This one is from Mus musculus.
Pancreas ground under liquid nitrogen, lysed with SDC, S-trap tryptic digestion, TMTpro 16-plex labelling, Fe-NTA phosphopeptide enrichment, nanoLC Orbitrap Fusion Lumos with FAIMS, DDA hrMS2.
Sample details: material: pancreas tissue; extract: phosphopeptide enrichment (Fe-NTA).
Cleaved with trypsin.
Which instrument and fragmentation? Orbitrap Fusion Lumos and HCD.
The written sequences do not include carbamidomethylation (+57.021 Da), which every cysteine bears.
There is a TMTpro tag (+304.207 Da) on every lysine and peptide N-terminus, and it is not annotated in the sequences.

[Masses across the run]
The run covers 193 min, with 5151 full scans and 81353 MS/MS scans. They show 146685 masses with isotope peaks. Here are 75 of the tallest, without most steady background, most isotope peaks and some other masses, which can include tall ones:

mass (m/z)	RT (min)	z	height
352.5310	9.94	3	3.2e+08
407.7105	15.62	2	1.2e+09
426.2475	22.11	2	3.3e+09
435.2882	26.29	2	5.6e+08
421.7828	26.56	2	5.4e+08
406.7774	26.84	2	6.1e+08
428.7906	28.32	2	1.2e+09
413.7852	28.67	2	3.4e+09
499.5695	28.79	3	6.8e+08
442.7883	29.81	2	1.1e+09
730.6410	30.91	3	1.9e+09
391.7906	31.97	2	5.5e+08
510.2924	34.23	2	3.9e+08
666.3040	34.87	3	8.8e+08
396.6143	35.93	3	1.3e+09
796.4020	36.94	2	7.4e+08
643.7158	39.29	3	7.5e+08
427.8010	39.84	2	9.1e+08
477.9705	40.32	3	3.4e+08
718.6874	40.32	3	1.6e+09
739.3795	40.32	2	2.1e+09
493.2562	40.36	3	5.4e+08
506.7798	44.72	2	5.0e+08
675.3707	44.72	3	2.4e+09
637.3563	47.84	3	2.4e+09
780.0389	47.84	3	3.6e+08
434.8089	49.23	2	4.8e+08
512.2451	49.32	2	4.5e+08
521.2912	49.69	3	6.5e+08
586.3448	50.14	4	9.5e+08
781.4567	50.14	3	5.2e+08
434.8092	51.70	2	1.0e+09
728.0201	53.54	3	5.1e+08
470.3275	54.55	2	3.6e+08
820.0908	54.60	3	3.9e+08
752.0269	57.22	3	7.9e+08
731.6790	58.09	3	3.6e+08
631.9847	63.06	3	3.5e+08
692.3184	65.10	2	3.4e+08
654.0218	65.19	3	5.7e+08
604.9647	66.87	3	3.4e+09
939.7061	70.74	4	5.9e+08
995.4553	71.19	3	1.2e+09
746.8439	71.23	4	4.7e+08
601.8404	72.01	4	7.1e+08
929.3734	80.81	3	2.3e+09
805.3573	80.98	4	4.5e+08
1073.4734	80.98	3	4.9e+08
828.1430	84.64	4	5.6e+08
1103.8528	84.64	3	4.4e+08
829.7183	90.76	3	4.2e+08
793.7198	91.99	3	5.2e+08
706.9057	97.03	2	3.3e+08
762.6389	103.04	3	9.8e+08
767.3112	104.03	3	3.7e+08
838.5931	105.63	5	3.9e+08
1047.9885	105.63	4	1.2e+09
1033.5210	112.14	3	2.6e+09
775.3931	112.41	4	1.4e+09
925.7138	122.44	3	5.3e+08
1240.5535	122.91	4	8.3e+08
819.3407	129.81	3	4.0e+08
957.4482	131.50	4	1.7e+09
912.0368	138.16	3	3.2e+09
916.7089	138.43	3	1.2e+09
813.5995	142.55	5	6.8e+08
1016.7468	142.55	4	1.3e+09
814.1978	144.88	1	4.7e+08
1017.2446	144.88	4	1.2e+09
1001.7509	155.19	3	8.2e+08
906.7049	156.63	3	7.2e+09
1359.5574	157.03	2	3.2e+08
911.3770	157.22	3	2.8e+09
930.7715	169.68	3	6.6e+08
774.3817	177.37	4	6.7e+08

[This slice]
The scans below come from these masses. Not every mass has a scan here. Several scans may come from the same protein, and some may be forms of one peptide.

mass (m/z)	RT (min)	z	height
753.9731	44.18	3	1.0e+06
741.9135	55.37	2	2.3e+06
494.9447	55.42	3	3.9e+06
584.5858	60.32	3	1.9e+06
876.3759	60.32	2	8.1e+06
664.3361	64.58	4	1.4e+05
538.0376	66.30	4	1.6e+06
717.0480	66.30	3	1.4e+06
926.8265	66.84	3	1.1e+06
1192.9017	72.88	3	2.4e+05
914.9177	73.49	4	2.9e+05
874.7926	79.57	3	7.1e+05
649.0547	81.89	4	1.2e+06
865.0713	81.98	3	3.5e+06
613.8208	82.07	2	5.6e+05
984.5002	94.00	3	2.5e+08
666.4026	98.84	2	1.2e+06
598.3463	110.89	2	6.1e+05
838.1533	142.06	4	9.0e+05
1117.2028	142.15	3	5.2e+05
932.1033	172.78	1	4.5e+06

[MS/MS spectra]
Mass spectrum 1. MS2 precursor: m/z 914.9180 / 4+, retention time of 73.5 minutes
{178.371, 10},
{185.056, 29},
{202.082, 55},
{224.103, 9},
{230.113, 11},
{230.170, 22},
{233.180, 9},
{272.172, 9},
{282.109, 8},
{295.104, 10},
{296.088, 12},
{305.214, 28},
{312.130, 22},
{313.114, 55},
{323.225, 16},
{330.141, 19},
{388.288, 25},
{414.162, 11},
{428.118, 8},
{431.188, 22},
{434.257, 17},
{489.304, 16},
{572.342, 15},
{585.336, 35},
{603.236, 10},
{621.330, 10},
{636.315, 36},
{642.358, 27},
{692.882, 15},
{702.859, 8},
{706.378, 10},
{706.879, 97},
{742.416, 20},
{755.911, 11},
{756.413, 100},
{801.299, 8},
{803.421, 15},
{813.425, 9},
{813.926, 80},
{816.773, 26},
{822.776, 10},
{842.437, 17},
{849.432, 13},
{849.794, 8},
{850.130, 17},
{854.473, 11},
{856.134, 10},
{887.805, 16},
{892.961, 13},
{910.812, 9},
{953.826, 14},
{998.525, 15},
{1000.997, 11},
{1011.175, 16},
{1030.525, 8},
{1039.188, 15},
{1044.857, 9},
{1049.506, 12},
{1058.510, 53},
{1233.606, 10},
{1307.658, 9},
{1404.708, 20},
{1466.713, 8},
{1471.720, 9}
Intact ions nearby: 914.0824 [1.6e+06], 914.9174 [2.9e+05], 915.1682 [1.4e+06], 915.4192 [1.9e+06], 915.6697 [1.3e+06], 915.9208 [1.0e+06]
Fragment assignments:
202.082  y2-H3PO4
305.214  cleaved tag
330.141  y3-H3PO4
428.118  y3
431.188  y4-H3PO4
434.257  b1
585.336  b5(2+)
603.236  y6-H3PO4
636.315  b3
642.358  b6(2+)
706.879  b7(2+)
756.413  b8(2+)
Proposed sequence: ESDTKNEVNGTS[Phospho]EDIKSEGDTQS[Phospho]N (40%); else ESDTKNEVNGTSEDIKS[Phospho]EGDTQS[Phospho]N (30%); else ESDTKNEVNGT[Phospho]SEDIKSEGDTQS[Phospho]N (15%)
Protein: Luc7-like protein 3 (Luc7l3, Q5SUF2)

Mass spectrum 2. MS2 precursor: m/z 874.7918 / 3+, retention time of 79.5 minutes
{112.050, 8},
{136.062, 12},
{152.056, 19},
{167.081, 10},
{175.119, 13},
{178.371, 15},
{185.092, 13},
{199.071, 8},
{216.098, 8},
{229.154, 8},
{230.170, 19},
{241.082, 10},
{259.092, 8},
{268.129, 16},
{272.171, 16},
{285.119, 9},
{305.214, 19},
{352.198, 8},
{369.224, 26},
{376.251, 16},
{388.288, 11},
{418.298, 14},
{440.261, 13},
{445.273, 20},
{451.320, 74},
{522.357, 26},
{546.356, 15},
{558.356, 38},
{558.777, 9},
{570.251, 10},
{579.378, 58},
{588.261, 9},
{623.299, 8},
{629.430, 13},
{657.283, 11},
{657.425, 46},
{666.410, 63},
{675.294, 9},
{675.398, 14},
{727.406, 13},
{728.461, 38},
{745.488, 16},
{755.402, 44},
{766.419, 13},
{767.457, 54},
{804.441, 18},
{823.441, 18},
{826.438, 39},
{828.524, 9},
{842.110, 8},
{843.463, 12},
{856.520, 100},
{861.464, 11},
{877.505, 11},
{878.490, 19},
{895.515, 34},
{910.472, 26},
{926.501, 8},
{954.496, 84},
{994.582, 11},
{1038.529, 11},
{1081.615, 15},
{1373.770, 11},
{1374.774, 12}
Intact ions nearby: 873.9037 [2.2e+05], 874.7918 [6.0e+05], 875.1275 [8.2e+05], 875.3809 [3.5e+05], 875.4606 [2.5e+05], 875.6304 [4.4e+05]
Fragment assignments:
167.081  int. PS-H2O
185.092  int. PS
216.098  int. SQ
305.214  cleaved tag
376.251  b1
445.273  b2-H3PO4
451.320  y1
522.357  y2
558.356  b3-H3PO4
579.378  y3
588.261  int. PSTSSQ
657.425  b4-H3PO4
666.410  y4
727.406  a4
728.461  b5-H3PO4
755.402  b4
767.457  y5
826.438  b5
856.520  b6-H3PO4
877.505  y6-H2O
878.490  y6-NH3
895.515  y6
926.501  a6
954.496  b6
994.582  y7
1081.615  y8
Proposed sequence: AS[Phospho]LVAQPSTSSQSVQTSGAK (99%)
Protein: SAYSvFN domain-containing protein 1 (Saysd1, Q8K190)

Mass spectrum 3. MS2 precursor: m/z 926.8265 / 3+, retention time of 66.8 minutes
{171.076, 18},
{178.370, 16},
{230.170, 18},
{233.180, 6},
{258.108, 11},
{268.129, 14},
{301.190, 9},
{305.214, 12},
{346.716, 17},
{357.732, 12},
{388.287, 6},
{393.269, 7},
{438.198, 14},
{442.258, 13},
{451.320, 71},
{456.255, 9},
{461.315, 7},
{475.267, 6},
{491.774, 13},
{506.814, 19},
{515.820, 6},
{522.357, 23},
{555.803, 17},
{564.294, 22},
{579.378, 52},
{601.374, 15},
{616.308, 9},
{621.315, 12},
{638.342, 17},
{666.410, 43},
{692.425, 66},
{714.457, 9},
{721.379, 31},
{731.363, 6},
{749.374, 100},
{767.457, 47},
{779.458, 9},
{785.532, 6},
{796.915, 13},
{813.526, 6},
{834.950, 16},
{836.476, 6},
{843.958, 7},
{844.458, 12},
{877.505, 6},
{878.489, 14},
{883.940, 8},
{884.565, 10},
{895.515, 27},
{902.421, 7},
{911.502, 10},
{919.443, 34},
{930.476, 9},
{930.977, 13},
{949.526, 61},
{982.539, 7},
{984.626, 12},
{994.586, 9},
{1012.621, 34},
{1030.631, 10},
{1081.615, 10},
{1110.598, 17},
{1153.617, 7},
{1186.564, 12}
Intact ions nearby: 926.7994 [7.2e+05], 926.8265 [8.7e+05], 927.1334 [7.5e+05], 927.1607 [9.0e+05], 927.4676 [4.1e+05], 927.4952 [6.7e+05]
Against scan 2, the neutral mass is about 156.10 Da heavier. Shared peaks include that scan's y1, y2, y3, y4, y5, y6, y7 and y8. Shifted by that mass: scan 2's b4 to 911.502 (b5 here), b5 to 982.539 (b6 here), b6 to 1110.598 (b7 here).
Fragment assignments:
301.190  b3-H3PO4(2+)
305.214  cleaved tag
357.732  b4-H3PO4(2+)
451.320  y1
456.255  b5(2+)
461.315  b1
491.774  b6(2+)
506.814  b7-H3PO4(2+)
522.357  y2
555.803  b7(2+)
579.378  y3
601.374  b3-H3PO4
666.410  y4
714.457  b4-H3PO4
767.457  y5
813.526  b5-H3PO4
843.958  b14-H3PO4(2+)
844.458  b14-H3PO4(2+) iso1
877.505  y6-H2O
878.489  y6-NH3
883.940  b14-H2O(2+)
884.565  b6-H3PO4
895.515  y6
911.502  b5
982.539  b6
994.586  y7
1012.621  b7-H3PO4
1081.615  y8
1110.598  b7
Proposed sequence: RAS[Phospho]LVAQPSTSSQSVQTSGAK (99%)
Protein: SAYSvFN domain-containing protein 1 (Saysd1, Q8K190)

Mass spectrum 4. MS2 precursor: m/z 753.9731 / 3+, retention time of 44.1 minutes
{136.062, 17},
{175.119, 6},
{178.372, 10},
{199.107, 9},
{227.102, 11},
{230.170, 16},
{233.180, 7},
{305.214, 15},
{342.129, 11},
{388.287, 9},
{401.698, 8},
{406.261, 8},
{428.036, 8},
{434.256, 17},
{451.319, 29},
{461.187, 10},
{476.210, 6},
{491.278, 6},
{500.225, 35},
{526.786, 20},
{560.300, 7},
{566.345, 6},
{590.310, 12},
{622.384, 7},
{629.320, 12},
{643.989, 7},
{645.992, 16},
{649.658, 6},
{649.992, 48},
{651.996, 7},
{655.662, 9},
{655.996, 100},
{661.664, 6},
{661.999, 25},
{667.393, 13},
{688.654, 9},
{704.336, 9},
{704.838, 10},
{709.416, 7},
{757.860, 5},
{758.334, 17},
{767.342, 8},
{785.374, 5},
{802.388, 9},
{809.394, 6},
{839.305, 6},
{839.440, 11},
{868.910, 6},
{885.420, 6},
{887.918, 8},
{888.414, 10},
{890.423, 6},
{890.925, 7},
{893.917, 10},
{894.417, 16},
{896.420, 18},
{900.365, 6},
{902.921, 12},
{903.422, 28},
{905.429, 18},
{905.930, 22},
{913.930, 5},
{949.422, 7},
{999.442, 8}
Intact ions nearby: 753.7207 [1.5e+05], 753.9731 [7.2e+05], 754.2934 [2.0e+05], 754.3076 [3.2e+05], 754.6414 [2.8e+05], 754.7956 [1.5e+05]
Fragment assignments:
305.214  cleaved tag
406.261  a1
434.256  b1
451.319  y1
491.278  b2
526.786  y7(2+)
560.300  b3-H3PO4
566.345  y2
667.393  y3
839.440  y5
Proposed sequence: EGS[Phospho]S[Phospho]S[Phospho]SEGRGDTDK (35%); else EGS[Phospho]S[Phospho]SS[Phospho]EGRGDTDK (25%); else EGS[Phospho]SS[Phospho]S[Phospho]EGRGDTDK (20%); else EGSS[Phospho]S[Phospho]S[Phospho]EGRGDTDK (10%)
Protein: Splicing factor, arginine/serine-rich 19 (Scaf1, Q5U4C3)

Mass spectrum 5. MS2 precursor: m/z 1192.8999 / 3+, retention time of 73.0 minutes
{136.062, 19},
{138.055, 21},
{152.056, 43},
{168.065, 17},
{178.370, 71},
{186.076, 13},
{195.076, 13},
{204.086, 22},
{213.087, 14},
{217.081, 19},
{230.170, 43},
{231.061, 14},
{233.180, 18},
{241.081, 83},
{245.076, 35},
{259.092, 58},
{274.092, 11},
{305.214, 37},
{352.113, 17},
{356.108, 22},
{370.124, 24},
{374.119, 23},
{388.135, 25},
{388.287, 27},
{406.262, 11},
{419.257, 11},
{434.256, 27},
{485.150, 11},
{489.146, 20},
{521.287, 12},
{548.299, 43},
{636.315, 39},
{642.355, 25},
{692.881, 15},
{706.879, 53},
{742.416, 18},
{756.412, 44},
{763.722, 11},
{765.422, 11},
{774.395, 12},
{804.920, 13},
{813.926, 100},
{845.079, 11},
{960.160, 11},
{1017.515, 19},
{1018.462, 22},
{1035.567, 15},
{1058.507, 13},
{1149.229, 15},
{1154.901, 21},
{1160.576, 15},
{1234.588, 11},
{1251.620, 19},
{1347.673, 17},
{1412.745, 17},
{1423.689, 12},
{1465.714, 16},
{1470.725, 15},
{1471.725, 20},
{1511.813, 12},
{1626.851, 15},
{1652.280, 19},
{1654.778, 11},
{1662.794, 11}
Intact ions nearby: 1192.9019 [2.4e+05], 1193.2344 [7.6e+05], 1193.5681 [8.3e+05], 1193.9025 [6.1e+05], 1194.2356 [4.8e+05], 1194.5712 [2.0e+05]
Fragment assignments:
305.214  cleaved tag
406.262  a1
434.256  b1
521.287  b2
636.315  b3
642.355  b6(2+)
706.879  b7(2+)
756.412  b8(2+)
804.920  b9-NH3(2+)
1251.620  y9-H3PO4
1412.745  b7
1511.813  b8
Proposed sequence: ESDTKNEVNGTSEDIKSEGDTQS[Phospho]N (50%); else ESDTKNEVNGTSEDIKSEGDT[Phospho]QSN (20%); else ESDTKNEVNGTSEDIKS[Phospho]EGDTQSN (15%)
Protein: Luc7-like protein 3 (Luc7l3, Q5SUF2), if the peptide is right

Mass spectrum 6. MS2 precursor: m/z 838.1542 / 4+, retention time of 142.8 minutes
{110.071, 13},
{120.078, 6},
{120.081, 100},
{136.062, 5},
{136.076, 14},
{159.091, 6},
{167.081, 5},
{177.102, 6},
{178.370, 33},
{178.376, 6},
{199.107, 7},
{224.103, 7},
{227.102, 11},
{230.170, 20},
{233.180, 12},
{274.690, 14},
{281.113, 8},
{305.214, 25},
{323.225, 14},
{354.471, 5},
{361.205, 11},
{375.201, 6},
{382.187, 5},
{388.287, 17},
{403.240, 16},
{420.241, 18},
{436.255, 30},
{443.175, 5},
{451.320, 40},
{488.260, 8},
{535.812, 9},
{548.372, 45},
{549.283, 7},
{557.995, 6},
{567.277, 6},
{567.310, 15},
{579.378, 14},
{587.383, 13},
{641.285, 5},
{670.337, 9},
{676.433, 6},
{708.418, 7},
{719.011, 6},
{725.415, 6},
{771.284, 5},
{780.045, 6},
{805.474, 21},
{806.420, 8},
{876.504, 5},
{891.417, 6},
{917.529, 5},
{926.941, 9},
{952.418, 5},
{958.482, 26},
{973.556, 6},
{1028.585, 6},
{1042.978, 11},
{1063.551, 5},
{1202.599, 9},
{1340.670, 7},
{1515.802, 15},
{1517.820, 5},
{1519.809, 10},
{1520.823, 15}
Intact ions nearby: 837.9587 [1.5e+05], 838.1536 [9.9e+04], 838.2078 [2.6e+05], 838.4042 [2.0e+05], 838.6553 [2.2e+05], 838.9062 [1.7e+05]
Fragment assignments:
110.071  imm. H
120.081  imm. F
136.076  imm. Y
199.107  int. PT
227.102  int. PE
305.214  cleaved tag
382.187  int. PFH
403.240  y4(2+)
443.175  int. PTDE
451.320  y1
535.812  y7(2+)
567.310  b2
579.378  y2
670.337  b8(2+)
708.418  y3
805.474  y4
876.504  y5
891.417  b12(2+)
926.941  b13(2+)
958.482  b5
973.556  y6
1042.978  b15-H3PO4(2+)
1202.599  b7
Proposed sequence: FDIYDPFHPTDEAYS[Phospho]PPPAPEQK (90%); else FDIYDPFHPTDEAY[Phospho]SPPPAPEQK (10%)
Protein: Splicing factor, arginine/serine-rich 19 (Scaf1, Q5U4C3)

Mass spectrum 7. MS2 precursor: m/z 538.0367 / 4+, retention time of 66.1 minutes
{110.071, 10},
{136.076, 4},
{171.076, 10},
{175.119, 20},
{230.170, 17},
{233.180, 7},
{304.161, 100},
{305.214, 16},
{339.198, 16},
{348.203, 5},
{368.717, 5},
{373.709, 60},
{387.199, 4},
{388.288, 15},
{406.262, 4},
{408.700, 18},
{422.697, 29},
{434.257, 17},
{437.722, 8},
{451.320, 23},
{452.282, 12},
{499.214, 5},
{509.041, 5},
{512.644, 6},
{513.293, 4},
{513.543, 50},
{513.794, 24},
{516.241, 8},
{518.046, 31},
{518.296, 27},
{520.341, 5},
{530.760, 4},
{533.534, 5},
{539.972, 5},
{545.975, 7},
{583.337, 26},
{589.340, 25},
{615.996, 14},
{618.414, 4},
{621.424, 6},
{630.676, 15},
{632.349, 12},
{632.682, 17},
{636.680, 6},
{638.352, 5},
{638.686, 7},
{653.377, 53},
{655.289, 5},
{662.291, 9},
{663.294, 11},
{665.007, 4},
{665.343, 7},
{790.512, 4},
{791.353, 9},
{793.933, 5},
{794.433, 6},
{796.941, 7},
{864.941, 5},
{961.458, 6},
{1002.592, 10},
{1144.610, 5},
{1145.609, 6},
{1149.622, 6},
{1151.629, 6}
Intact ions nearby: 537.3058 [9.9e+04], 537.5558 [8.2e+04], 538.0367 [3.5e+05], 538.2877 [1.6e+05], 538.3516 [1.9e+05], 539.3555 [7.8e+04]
Fragment assignments:
175.119  y1
304.161  y2
305.214  cleaved tag
339.198  b3(2+)
373.709  b4-H3PO4(2+)
406.262  a1
422.697  b4(2+)
434.257  b1
499.214  y4-NH3
513.543  precursor-H3PO4(4+)
513.794  precursor-H3PO4(4+) iso1
516.241  y4
533.534  precursor-H2O(4+)
615.996  b10(3+)
653.377  y8(2+)
790.512  int. PFLK
1002.592  int. PFLKPD
Proposed sequence: ESRS[Phospho]PFLKPDER (99%)
Protein: Splicing factor, arginine/serine-rich 19 (Scaf1, Q5U4C3)

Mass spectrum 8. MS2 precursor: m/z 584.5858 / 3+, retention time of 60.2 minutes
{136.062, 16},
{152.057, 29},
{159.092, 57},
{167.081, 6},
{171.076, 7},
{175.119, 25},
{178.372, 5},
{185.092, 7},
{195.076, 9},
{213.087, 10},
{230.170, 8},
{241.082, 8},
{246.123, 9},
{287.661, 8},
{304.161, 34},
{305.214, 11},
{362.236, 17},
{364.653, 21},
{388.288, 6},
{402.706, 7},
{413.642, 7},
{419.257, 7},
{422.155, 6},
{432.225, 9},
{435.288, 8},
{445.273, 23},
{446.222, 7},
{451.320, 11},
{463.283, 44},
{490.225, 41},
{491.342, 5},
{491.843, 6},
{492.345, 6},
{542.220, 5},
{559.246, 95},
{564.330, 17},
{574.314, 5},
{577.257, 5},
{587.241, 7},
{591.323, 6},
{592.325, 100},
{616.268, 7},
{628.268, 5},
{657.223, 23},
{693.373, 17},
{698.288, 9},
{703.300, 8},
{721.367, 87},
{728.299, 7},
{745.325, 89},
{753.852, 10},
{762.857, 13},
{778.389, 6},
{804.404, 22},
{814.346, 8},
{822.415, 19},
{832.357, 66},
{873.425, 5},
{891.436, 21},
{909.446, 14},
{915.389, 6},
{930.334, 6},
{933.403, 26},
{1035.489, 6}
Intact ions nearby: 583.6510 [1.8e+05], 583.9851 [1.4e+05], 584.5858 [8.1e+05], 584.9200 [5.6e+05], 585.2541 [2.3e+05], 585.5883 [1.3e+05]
Fragment assignments:
159.092  imm. W
175.119  y1
304.161  y2
305.214  cleaved tag
362.236  b1
413.642  y6-NH3(2+)
422.155  y6(2+)
435.288  a2
445.273  b2-H2O
463.283  b2
490.225  y4
559.246  y5-H3PO4
564.330  a3
574.314  b3-H2O
592.325  b3
657.223  y5
693.373  a4
721.367  b4
745.325  y6-H3PO4
804.404  b5-H2O
822.415  b5
832.357  y7-H3PO4
891.436  b6-H2O
909.446  b6
930.334  y7
933.403  y8-H3PO4
Proposed sequence: GTEETSWS[Phospho]GEER (99%)
Protein: Splicing factor, arginine/serine-rich 19 (Scaf1, Q5U4C3)

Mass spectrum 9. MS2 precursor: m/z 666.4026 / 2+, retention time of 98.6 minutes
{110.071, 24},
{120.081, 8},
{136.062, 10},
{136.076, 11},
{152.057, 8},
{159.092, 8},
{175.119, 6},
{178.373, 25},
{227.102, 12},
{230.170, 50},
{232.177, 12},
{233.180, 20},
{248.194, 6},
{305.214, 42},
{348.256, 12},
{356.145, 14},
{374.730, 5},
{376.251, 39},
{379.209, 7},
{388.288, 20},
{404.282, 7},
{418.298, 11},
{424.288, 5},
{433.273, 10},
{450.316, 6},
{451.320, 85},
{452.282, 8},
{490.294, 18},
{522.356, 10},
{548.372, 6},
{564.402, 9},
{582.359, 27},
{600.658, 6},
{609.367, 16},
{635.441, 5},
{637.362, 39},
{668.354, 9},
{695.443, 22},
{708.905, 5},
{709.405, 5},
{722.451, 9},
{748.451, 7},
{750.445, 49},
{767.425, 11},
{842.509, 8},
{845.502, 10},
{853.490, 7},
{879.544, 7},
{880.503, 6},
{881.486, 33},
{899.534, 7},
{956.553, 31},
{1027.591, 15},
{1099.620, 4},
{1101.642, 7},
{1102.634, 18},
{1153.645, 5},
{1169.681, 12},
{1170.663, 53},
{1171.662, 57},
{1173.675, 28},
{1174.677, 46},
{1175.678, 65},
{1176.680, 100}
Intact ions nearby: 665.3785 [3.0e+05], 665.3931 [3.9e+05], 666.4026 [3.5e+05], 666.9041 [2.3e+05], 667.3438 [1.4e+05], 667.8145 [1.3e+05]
Fragment assignments:
120.081  imm. F
305.214  cleaved tag
348.256  a1
376.251  b1
433.273  b2
451.320  y1
490.294  b3
582.359  y2
609.367  a4
637.362  b4
695.443  y3
722.451  a5
750.445  b5
842.509  y4
853.490  a6
881.486  b6
899.534  y5
956.553  y6
Proposed sequence: AGGFLMK (99%)
Protein: Phosphoglycerate kinase 1 (Pgk1, P09411)

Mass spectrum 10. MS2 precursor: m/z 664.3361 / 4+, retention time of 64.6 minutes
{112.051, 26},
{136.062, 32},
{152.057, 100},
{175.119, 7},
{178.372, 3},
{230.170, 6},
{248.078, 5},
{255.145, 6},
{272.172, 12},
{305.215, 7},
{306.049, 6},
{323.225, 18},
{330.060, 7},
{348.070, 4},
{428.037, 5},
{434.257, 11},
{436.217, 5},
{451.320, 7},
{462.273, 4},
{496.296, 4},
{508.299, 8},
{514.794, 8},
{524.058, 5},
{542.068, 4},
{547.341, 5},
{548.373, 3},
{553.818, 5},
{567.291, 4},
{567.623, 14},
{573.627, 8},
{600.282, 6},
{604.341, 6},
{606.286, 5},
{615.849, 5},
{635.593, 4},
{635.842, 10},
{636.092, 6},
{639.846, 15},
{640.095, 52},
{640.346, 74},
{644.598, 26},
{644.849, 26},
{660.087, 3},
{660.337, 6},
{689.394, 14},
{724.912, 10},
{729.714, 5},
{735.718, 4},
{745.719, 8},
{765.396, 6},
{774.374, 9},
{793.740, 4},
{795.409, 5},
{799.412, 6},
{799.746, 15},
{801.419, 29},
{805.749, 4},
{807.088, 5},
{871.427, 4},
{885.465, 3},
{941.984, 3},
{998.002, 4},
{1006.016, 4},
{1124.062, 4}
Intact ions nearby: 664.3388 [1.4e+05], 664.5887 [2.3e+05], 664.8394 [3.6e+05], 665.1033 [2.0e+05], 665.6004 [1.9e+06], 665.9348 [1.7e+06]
Fragment assignments:
175.119  y1
305.215  cleaved tag
436.217  y8(2+)
553.818  b7(2+)
604.341  b8(2+)
639.846  precursor-H3PO4(4+)
660.087  precursor-NH3(4+)
660.337  precursor-NH3(4+) iso1
689.394  b10(2+)
724.912  b11(2+)
774.374  y7
871.427  y8
Proposed sequence: REPPPPQTLGAPGT[Phospho]PPQADSTR (90%)
Protein: Splicing factor, arginine/serine-rich 19 (Scaf1, Q5U4C3)

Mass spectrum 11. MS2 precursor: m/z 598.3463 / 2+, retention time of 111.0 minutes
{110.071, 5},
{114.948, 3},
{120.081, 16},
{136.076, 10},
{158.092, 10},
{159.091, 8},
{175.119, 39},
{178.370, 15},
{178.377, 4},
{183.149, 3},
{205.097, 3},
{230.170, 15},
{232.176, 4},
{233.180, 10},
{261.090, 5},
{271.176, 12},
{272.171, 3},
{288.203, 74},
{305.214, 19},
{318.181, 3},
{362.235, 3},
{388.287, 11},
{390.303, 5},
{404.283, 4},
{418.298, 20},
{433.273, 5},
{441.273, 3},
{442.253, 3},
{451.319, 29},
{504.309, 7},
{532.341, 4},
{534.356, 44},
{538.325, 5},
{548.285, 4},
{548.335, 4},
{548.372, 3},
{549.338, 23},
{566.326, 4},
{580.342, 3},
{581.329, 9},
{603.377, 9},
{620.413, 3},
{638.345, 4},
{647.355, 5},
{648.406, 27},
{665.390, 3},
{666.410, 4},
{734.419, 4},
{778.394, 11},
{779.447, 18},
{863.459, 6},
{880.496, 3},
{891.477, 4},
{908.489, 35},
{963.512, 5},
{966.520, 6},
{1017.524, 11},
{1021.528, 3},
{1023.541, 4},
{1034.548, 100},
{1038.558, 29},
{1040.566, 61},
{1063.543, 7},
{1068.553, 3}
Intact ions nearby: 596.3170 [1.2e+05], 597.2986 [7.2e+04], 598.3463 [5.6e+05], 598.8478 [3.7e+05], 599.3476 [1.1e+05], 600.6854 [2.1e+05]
Fragment assignments:
158.092  y1-NH3
175.119  y1
271.176  y2-NH3
288.203  y2
305.214  cleaved tag
390.303  a1
418.298  b1
548.285  y4
549.338  b2
620.413  a3
647.355  y5
648.406  b3
778.394  y6
779.447  b4
880.496  a5
908.489  b5
Proposed sequence: LMVMEIR (99%)
Protein: Proteasome activator complex subunit 1 (Psme1, P97371)

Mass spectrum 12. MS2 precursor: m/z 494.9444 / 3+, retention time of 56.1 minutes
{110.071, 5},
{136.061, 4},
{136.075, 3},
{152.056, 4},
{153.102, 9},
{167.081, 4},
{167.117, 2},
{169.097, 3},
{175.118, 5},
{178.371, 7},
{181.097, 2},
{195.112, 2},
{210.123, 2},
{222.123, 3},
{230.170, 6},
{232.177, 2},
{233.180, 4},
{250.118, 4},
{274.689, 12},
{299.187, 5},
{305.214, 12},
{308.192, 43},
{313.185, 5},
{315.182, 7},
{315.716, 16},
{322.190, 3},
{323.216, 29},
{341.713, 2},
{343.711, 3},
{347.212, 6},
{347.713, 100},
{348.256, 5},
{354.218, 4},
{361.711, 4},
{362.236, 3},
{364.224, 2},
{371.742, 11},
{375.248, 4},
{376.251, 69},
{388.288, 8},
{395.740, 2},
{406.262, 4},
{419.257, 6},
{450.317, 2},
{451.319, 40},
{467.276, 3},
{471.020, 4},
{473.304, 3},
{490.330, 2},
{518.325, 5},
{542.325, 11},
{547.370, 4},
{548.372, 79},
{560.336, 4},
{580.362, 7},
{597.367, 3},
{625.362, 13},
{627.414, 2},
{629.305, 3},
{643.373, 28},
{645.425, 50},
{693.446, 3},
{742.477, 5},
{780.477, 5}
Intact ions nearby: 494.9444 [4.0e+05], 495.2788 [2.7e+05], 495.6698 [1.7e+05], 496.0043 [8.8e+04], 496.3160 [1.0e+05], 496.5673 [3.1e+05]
Fragment assignments:
167.117  int. PP-CO
195.112  int. PP
274.689  y2(2+)
305.214  cleaved tag
323.216  y3(2+)
348.256  a1
371.742  y4(2+)
376.251  b1
451.319  y1
473.304  b2
542.325  b3-H2O
548.372  y2
560.336  b3
627.414  y3-H2O
643.373  b4-H3PO4
645.425  y3
742.477  y4
Proposed sequence: APST[Phospho]PPPK (90%); else APS[Phospho]TPPPK (5%)
Protein: Splicing factor, arginine/serine-rich 19 (Scaf1, Q5U4C3)

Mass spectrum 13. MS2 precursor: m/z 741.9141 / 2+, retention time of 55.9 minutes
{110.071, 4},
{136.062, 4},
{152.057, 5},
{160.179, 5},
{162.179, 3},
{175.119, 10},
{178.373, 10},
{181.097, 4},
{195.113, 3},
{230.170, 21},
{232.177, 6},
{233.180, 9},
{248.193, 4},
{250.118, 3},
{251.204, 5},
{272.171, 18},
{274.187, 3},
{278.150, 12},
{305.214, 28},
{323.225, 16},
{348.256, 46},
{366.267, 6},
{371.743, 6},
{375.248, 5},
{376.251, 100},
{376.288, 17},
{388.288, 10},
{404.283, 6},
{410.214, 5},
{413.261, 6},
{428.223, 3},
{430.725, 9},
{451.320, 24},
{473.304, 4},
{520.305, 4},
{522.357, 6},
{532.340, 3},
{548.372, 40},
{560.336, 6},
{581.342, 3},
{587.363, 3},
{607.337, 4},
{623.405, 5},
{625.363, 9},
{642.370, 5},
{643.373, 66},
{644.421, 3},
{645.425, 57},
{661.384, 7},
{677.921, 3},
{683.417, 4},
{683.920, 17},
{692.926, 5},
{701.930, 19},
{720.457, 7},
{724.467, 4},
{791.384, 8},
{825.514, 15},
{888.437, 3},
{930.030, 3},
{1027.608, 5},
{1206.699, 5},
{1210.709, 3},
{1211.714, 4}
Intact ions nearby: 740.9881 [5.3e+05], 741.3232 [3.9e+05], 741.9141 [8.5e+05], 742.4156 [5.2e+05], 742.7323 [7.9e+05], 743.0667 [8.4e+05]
Same neutral mass as scan 12, at another charge and at about the same time. Recurring here: scan 12's b1, b2, b3, y1, y2, y3 and y4(2+).
Fragment assignments:
195.113  int. PP
305.214  cleaved tag
348.256  a1
371.743  y4(2+)
376.251  b1
413.261  y5-H3PO4(2+)
451.320  y1
473.304  b2
532.340  a3
548.372  y2
560.336  b3
643.373  b4-H3PO4
645.425  y3
692.926  precursor-H3PO4(2+)
724.467  y4-H2O
825.514  y5-H3PO4
Proposed sequence: APST[Phospho]PPPK (99%)
Protein: Splicing factor, arginine/serine-rich 19 (Scaf1, Q5U4C3)

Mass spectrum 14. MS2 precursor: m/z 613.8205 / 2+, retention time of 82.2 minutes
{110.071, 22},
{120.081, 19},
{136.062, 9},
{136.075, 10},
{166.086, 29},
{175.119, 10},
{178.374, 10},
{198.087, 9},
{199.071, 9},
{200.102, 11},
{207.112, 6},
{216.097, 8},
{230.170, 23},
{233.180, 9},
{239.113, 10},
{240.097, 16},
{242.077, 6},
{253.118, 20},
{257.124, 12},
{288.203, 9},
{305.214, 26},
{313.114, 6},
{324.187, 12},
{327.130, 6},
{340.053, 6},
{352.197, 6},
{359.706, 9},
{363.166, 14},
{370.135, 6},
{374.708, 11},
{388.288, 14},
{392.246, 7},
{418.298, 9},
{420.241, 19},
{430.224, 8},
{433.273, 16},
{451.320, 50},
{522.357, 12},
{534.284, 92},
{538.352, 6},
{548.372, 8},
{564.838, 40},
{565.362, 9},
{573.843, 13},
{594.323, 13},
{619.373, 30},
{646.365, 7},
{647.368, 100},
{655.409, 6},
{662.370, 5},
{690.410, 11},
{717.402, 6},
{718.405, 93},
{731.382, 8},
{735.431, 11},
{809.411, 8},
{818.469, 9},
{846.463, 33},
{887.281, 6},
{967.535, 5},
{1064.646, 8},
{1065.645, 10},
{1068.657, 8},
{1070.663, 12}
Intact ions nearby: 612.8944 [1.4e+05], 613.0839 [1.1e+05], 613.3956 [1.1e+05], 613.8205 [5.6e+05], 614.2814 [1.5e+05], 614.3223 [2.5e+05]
Fragment assignments:
120.081  imm. F
166.086  y1
198.087  int. QS-H2O
200.102  int. AQ
216.097  int. QS
253.118  y2
257.124  int. QQ
305.214  cleaved tag
363.166  y3-H2O
392.246  a1
420.241  b1
534.284  b2
619.373  a3
647.368  b3
690.410  a4
718.405  b4
818.469  a5
846.463  b5
Proposed sequence: DNLAQQSF (99%)
Protein: Charged multivesicular body protein 5 (Chmp5, Q9D7S9)

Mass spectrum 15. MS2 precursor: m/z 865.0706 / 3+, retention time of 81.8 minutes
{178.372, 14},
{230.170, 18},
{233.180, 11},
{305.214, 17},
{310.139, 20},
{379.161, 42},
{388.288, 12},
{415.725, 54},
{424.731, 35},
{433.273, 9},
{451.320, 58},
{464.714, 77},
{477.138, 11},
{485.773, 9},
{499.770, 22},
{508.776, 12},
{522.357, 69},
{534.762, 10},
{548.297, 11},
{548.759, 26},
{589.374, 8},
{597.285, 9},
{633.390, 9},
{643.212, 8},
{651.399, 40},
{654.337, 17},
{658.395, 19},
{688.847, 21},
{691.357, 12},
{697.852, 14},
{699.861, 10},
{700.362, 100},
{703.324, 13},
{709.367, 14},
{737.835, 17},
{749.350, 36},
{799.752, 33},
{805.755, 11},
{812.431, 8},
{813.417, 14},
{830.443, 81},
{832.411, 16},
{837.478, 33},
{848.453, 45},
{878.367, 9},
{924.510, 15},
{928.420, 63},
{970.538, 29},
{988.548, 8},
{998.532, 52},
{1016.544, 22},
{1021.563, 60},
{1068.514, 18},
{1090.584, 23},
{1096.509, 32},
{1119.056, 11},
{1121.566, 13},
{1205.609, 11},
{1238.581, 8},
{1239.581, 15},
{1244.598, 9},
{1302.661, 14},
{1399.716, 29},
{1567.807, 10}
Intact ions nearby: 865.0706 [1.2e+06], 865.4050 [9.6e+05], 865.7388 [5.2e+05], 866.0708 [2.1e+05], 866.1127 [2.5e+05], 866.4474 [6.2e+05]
Fragment assignments:
305.214  cleaved tag
310.139  int. PPD
415.725  b5-H3PO4(2+)
433.273  b1
451.320  y1
464.714  b5(2+)
477.138  int. PPDS[Phospho]
499.770  b7-H3PO4(2+)
522.357  y2
548.297  b8-H3PO4(2+)
548.759  b7(2+)
589.374  b2
597.285  b8(2+)
633.390  y3-H2O
651.399  y3
654.337  b10-H3PO4(2+)
658.395  b3-H3PO4
700.362  y10-H3PO4(2+)
703.324  b10(2+)
737.835  b11-H3PO4(2+)
749.350  y10(2+)
830.443  b5-H3PO4
832.411  precursor-H3PO4(3+)
837.478  y4
924.510  y5
928.420  b5
998.532  b7-H3PO4
1021.563  y6
1068.514  a7
1090.584  y7-H3PO4
1096.509  b7
1205.609  y8-H3PO4
1302.661  y9-H3PO4
1399.716  y10-H3PO4
1567.807  y12-H3PO4
Proposed sequence: QRS[Phospho]GDPAPPDS[Phospho]PSWEAK (99%)
Protein: Splicing factor, arginine/serine-rich 19 (Scaf1, Q5U4C3)

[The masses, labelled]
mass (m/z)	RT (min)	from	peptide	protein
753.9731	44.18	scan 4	EGS[Phospho]S[Phospho]S[Phospho]SEGRGDTDK (site uncertain)	Scaf1
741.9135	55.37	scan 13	APST[Phospho]PPPK	Scaf1
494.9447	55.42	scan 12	APST[Phospho]PPPK (site uncertain)	Scaf1
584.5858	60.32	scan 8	GTEETSWS[Phospho]GEER	Scaf1
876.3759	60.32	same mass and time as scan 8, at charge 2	GTEETSWS[Phospho]GEER	Scaf1
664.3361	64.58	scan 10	REPPPPQTLGAPGT[Phospho]PPQADSTR	Scaf1
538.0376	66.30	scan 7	ESRS[Phospho]PFLKPDER	Scaf1
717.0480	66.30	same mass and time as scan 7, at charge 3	ESRS[Phospho]PFLKPDER	Scaf1
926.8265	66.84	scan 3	RAS[Phospho]LVAQPSTSSQSVQTSGAK	Saysd1
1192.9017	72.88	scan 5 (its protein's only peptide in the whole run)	ESDTKNEVNGTSEDIKSEGDTQS[Phospho]N (only a guess)	Luc7l3, if the peptide is right (rests on one peptide)
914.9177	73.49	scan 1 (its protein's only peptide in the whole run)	ESDTKNEVNGTS[Phospho]EDIKSEGDTQS[Phospho]N (site uncertain)	Luc7l3 (rests on one peptide)
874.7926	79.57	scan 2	AS[Phospho]LVAQPSTSSQSVQTSGAK	Saysd1
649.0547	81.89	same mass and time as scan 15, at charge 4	QRS[Phospho]GDPAPPDS[Phospho]PSWEAK	Scaf1
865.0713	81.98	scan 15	QRS[Phospho]GDPAPPDS[Phospho]PSWEAK	Scaf1
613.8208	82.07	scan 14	DNLAQQSF	Chmp5
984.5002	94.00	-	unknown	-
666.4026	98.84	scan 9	AGGFLMK	Pgk1
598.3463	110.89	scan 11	LMVMEIR	Psme1
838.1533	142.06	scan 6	FDIYDPFHPTDEAYS[Phospho]PPPAPEQK (site uncertain)	Scaf1
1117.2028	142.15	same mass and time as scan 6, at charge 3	FDIYDPFHPTDEAYS[Phospho]PPPAPEQK (site uncertain)	Scaf1
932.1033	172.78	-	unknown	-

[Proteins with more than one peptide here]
- Scans 2 and 3: 2 peptides of SAYSvFN domain-containing protein 1 (Saysd1, Q8K190). These scans cover residues 14-34 of its 188 residues.
- Scans 4, 6, 7, 8, 10, 12, 13 and 15: 7 peptides of Splicing factor, arginine/serine-rich 19 (Scaf1, Q5U4C3). These scans cover residues 226-248, 315-336, 508-524, 818-829, 905-916, 920-927 and 1137-1150 of its 1256 residues.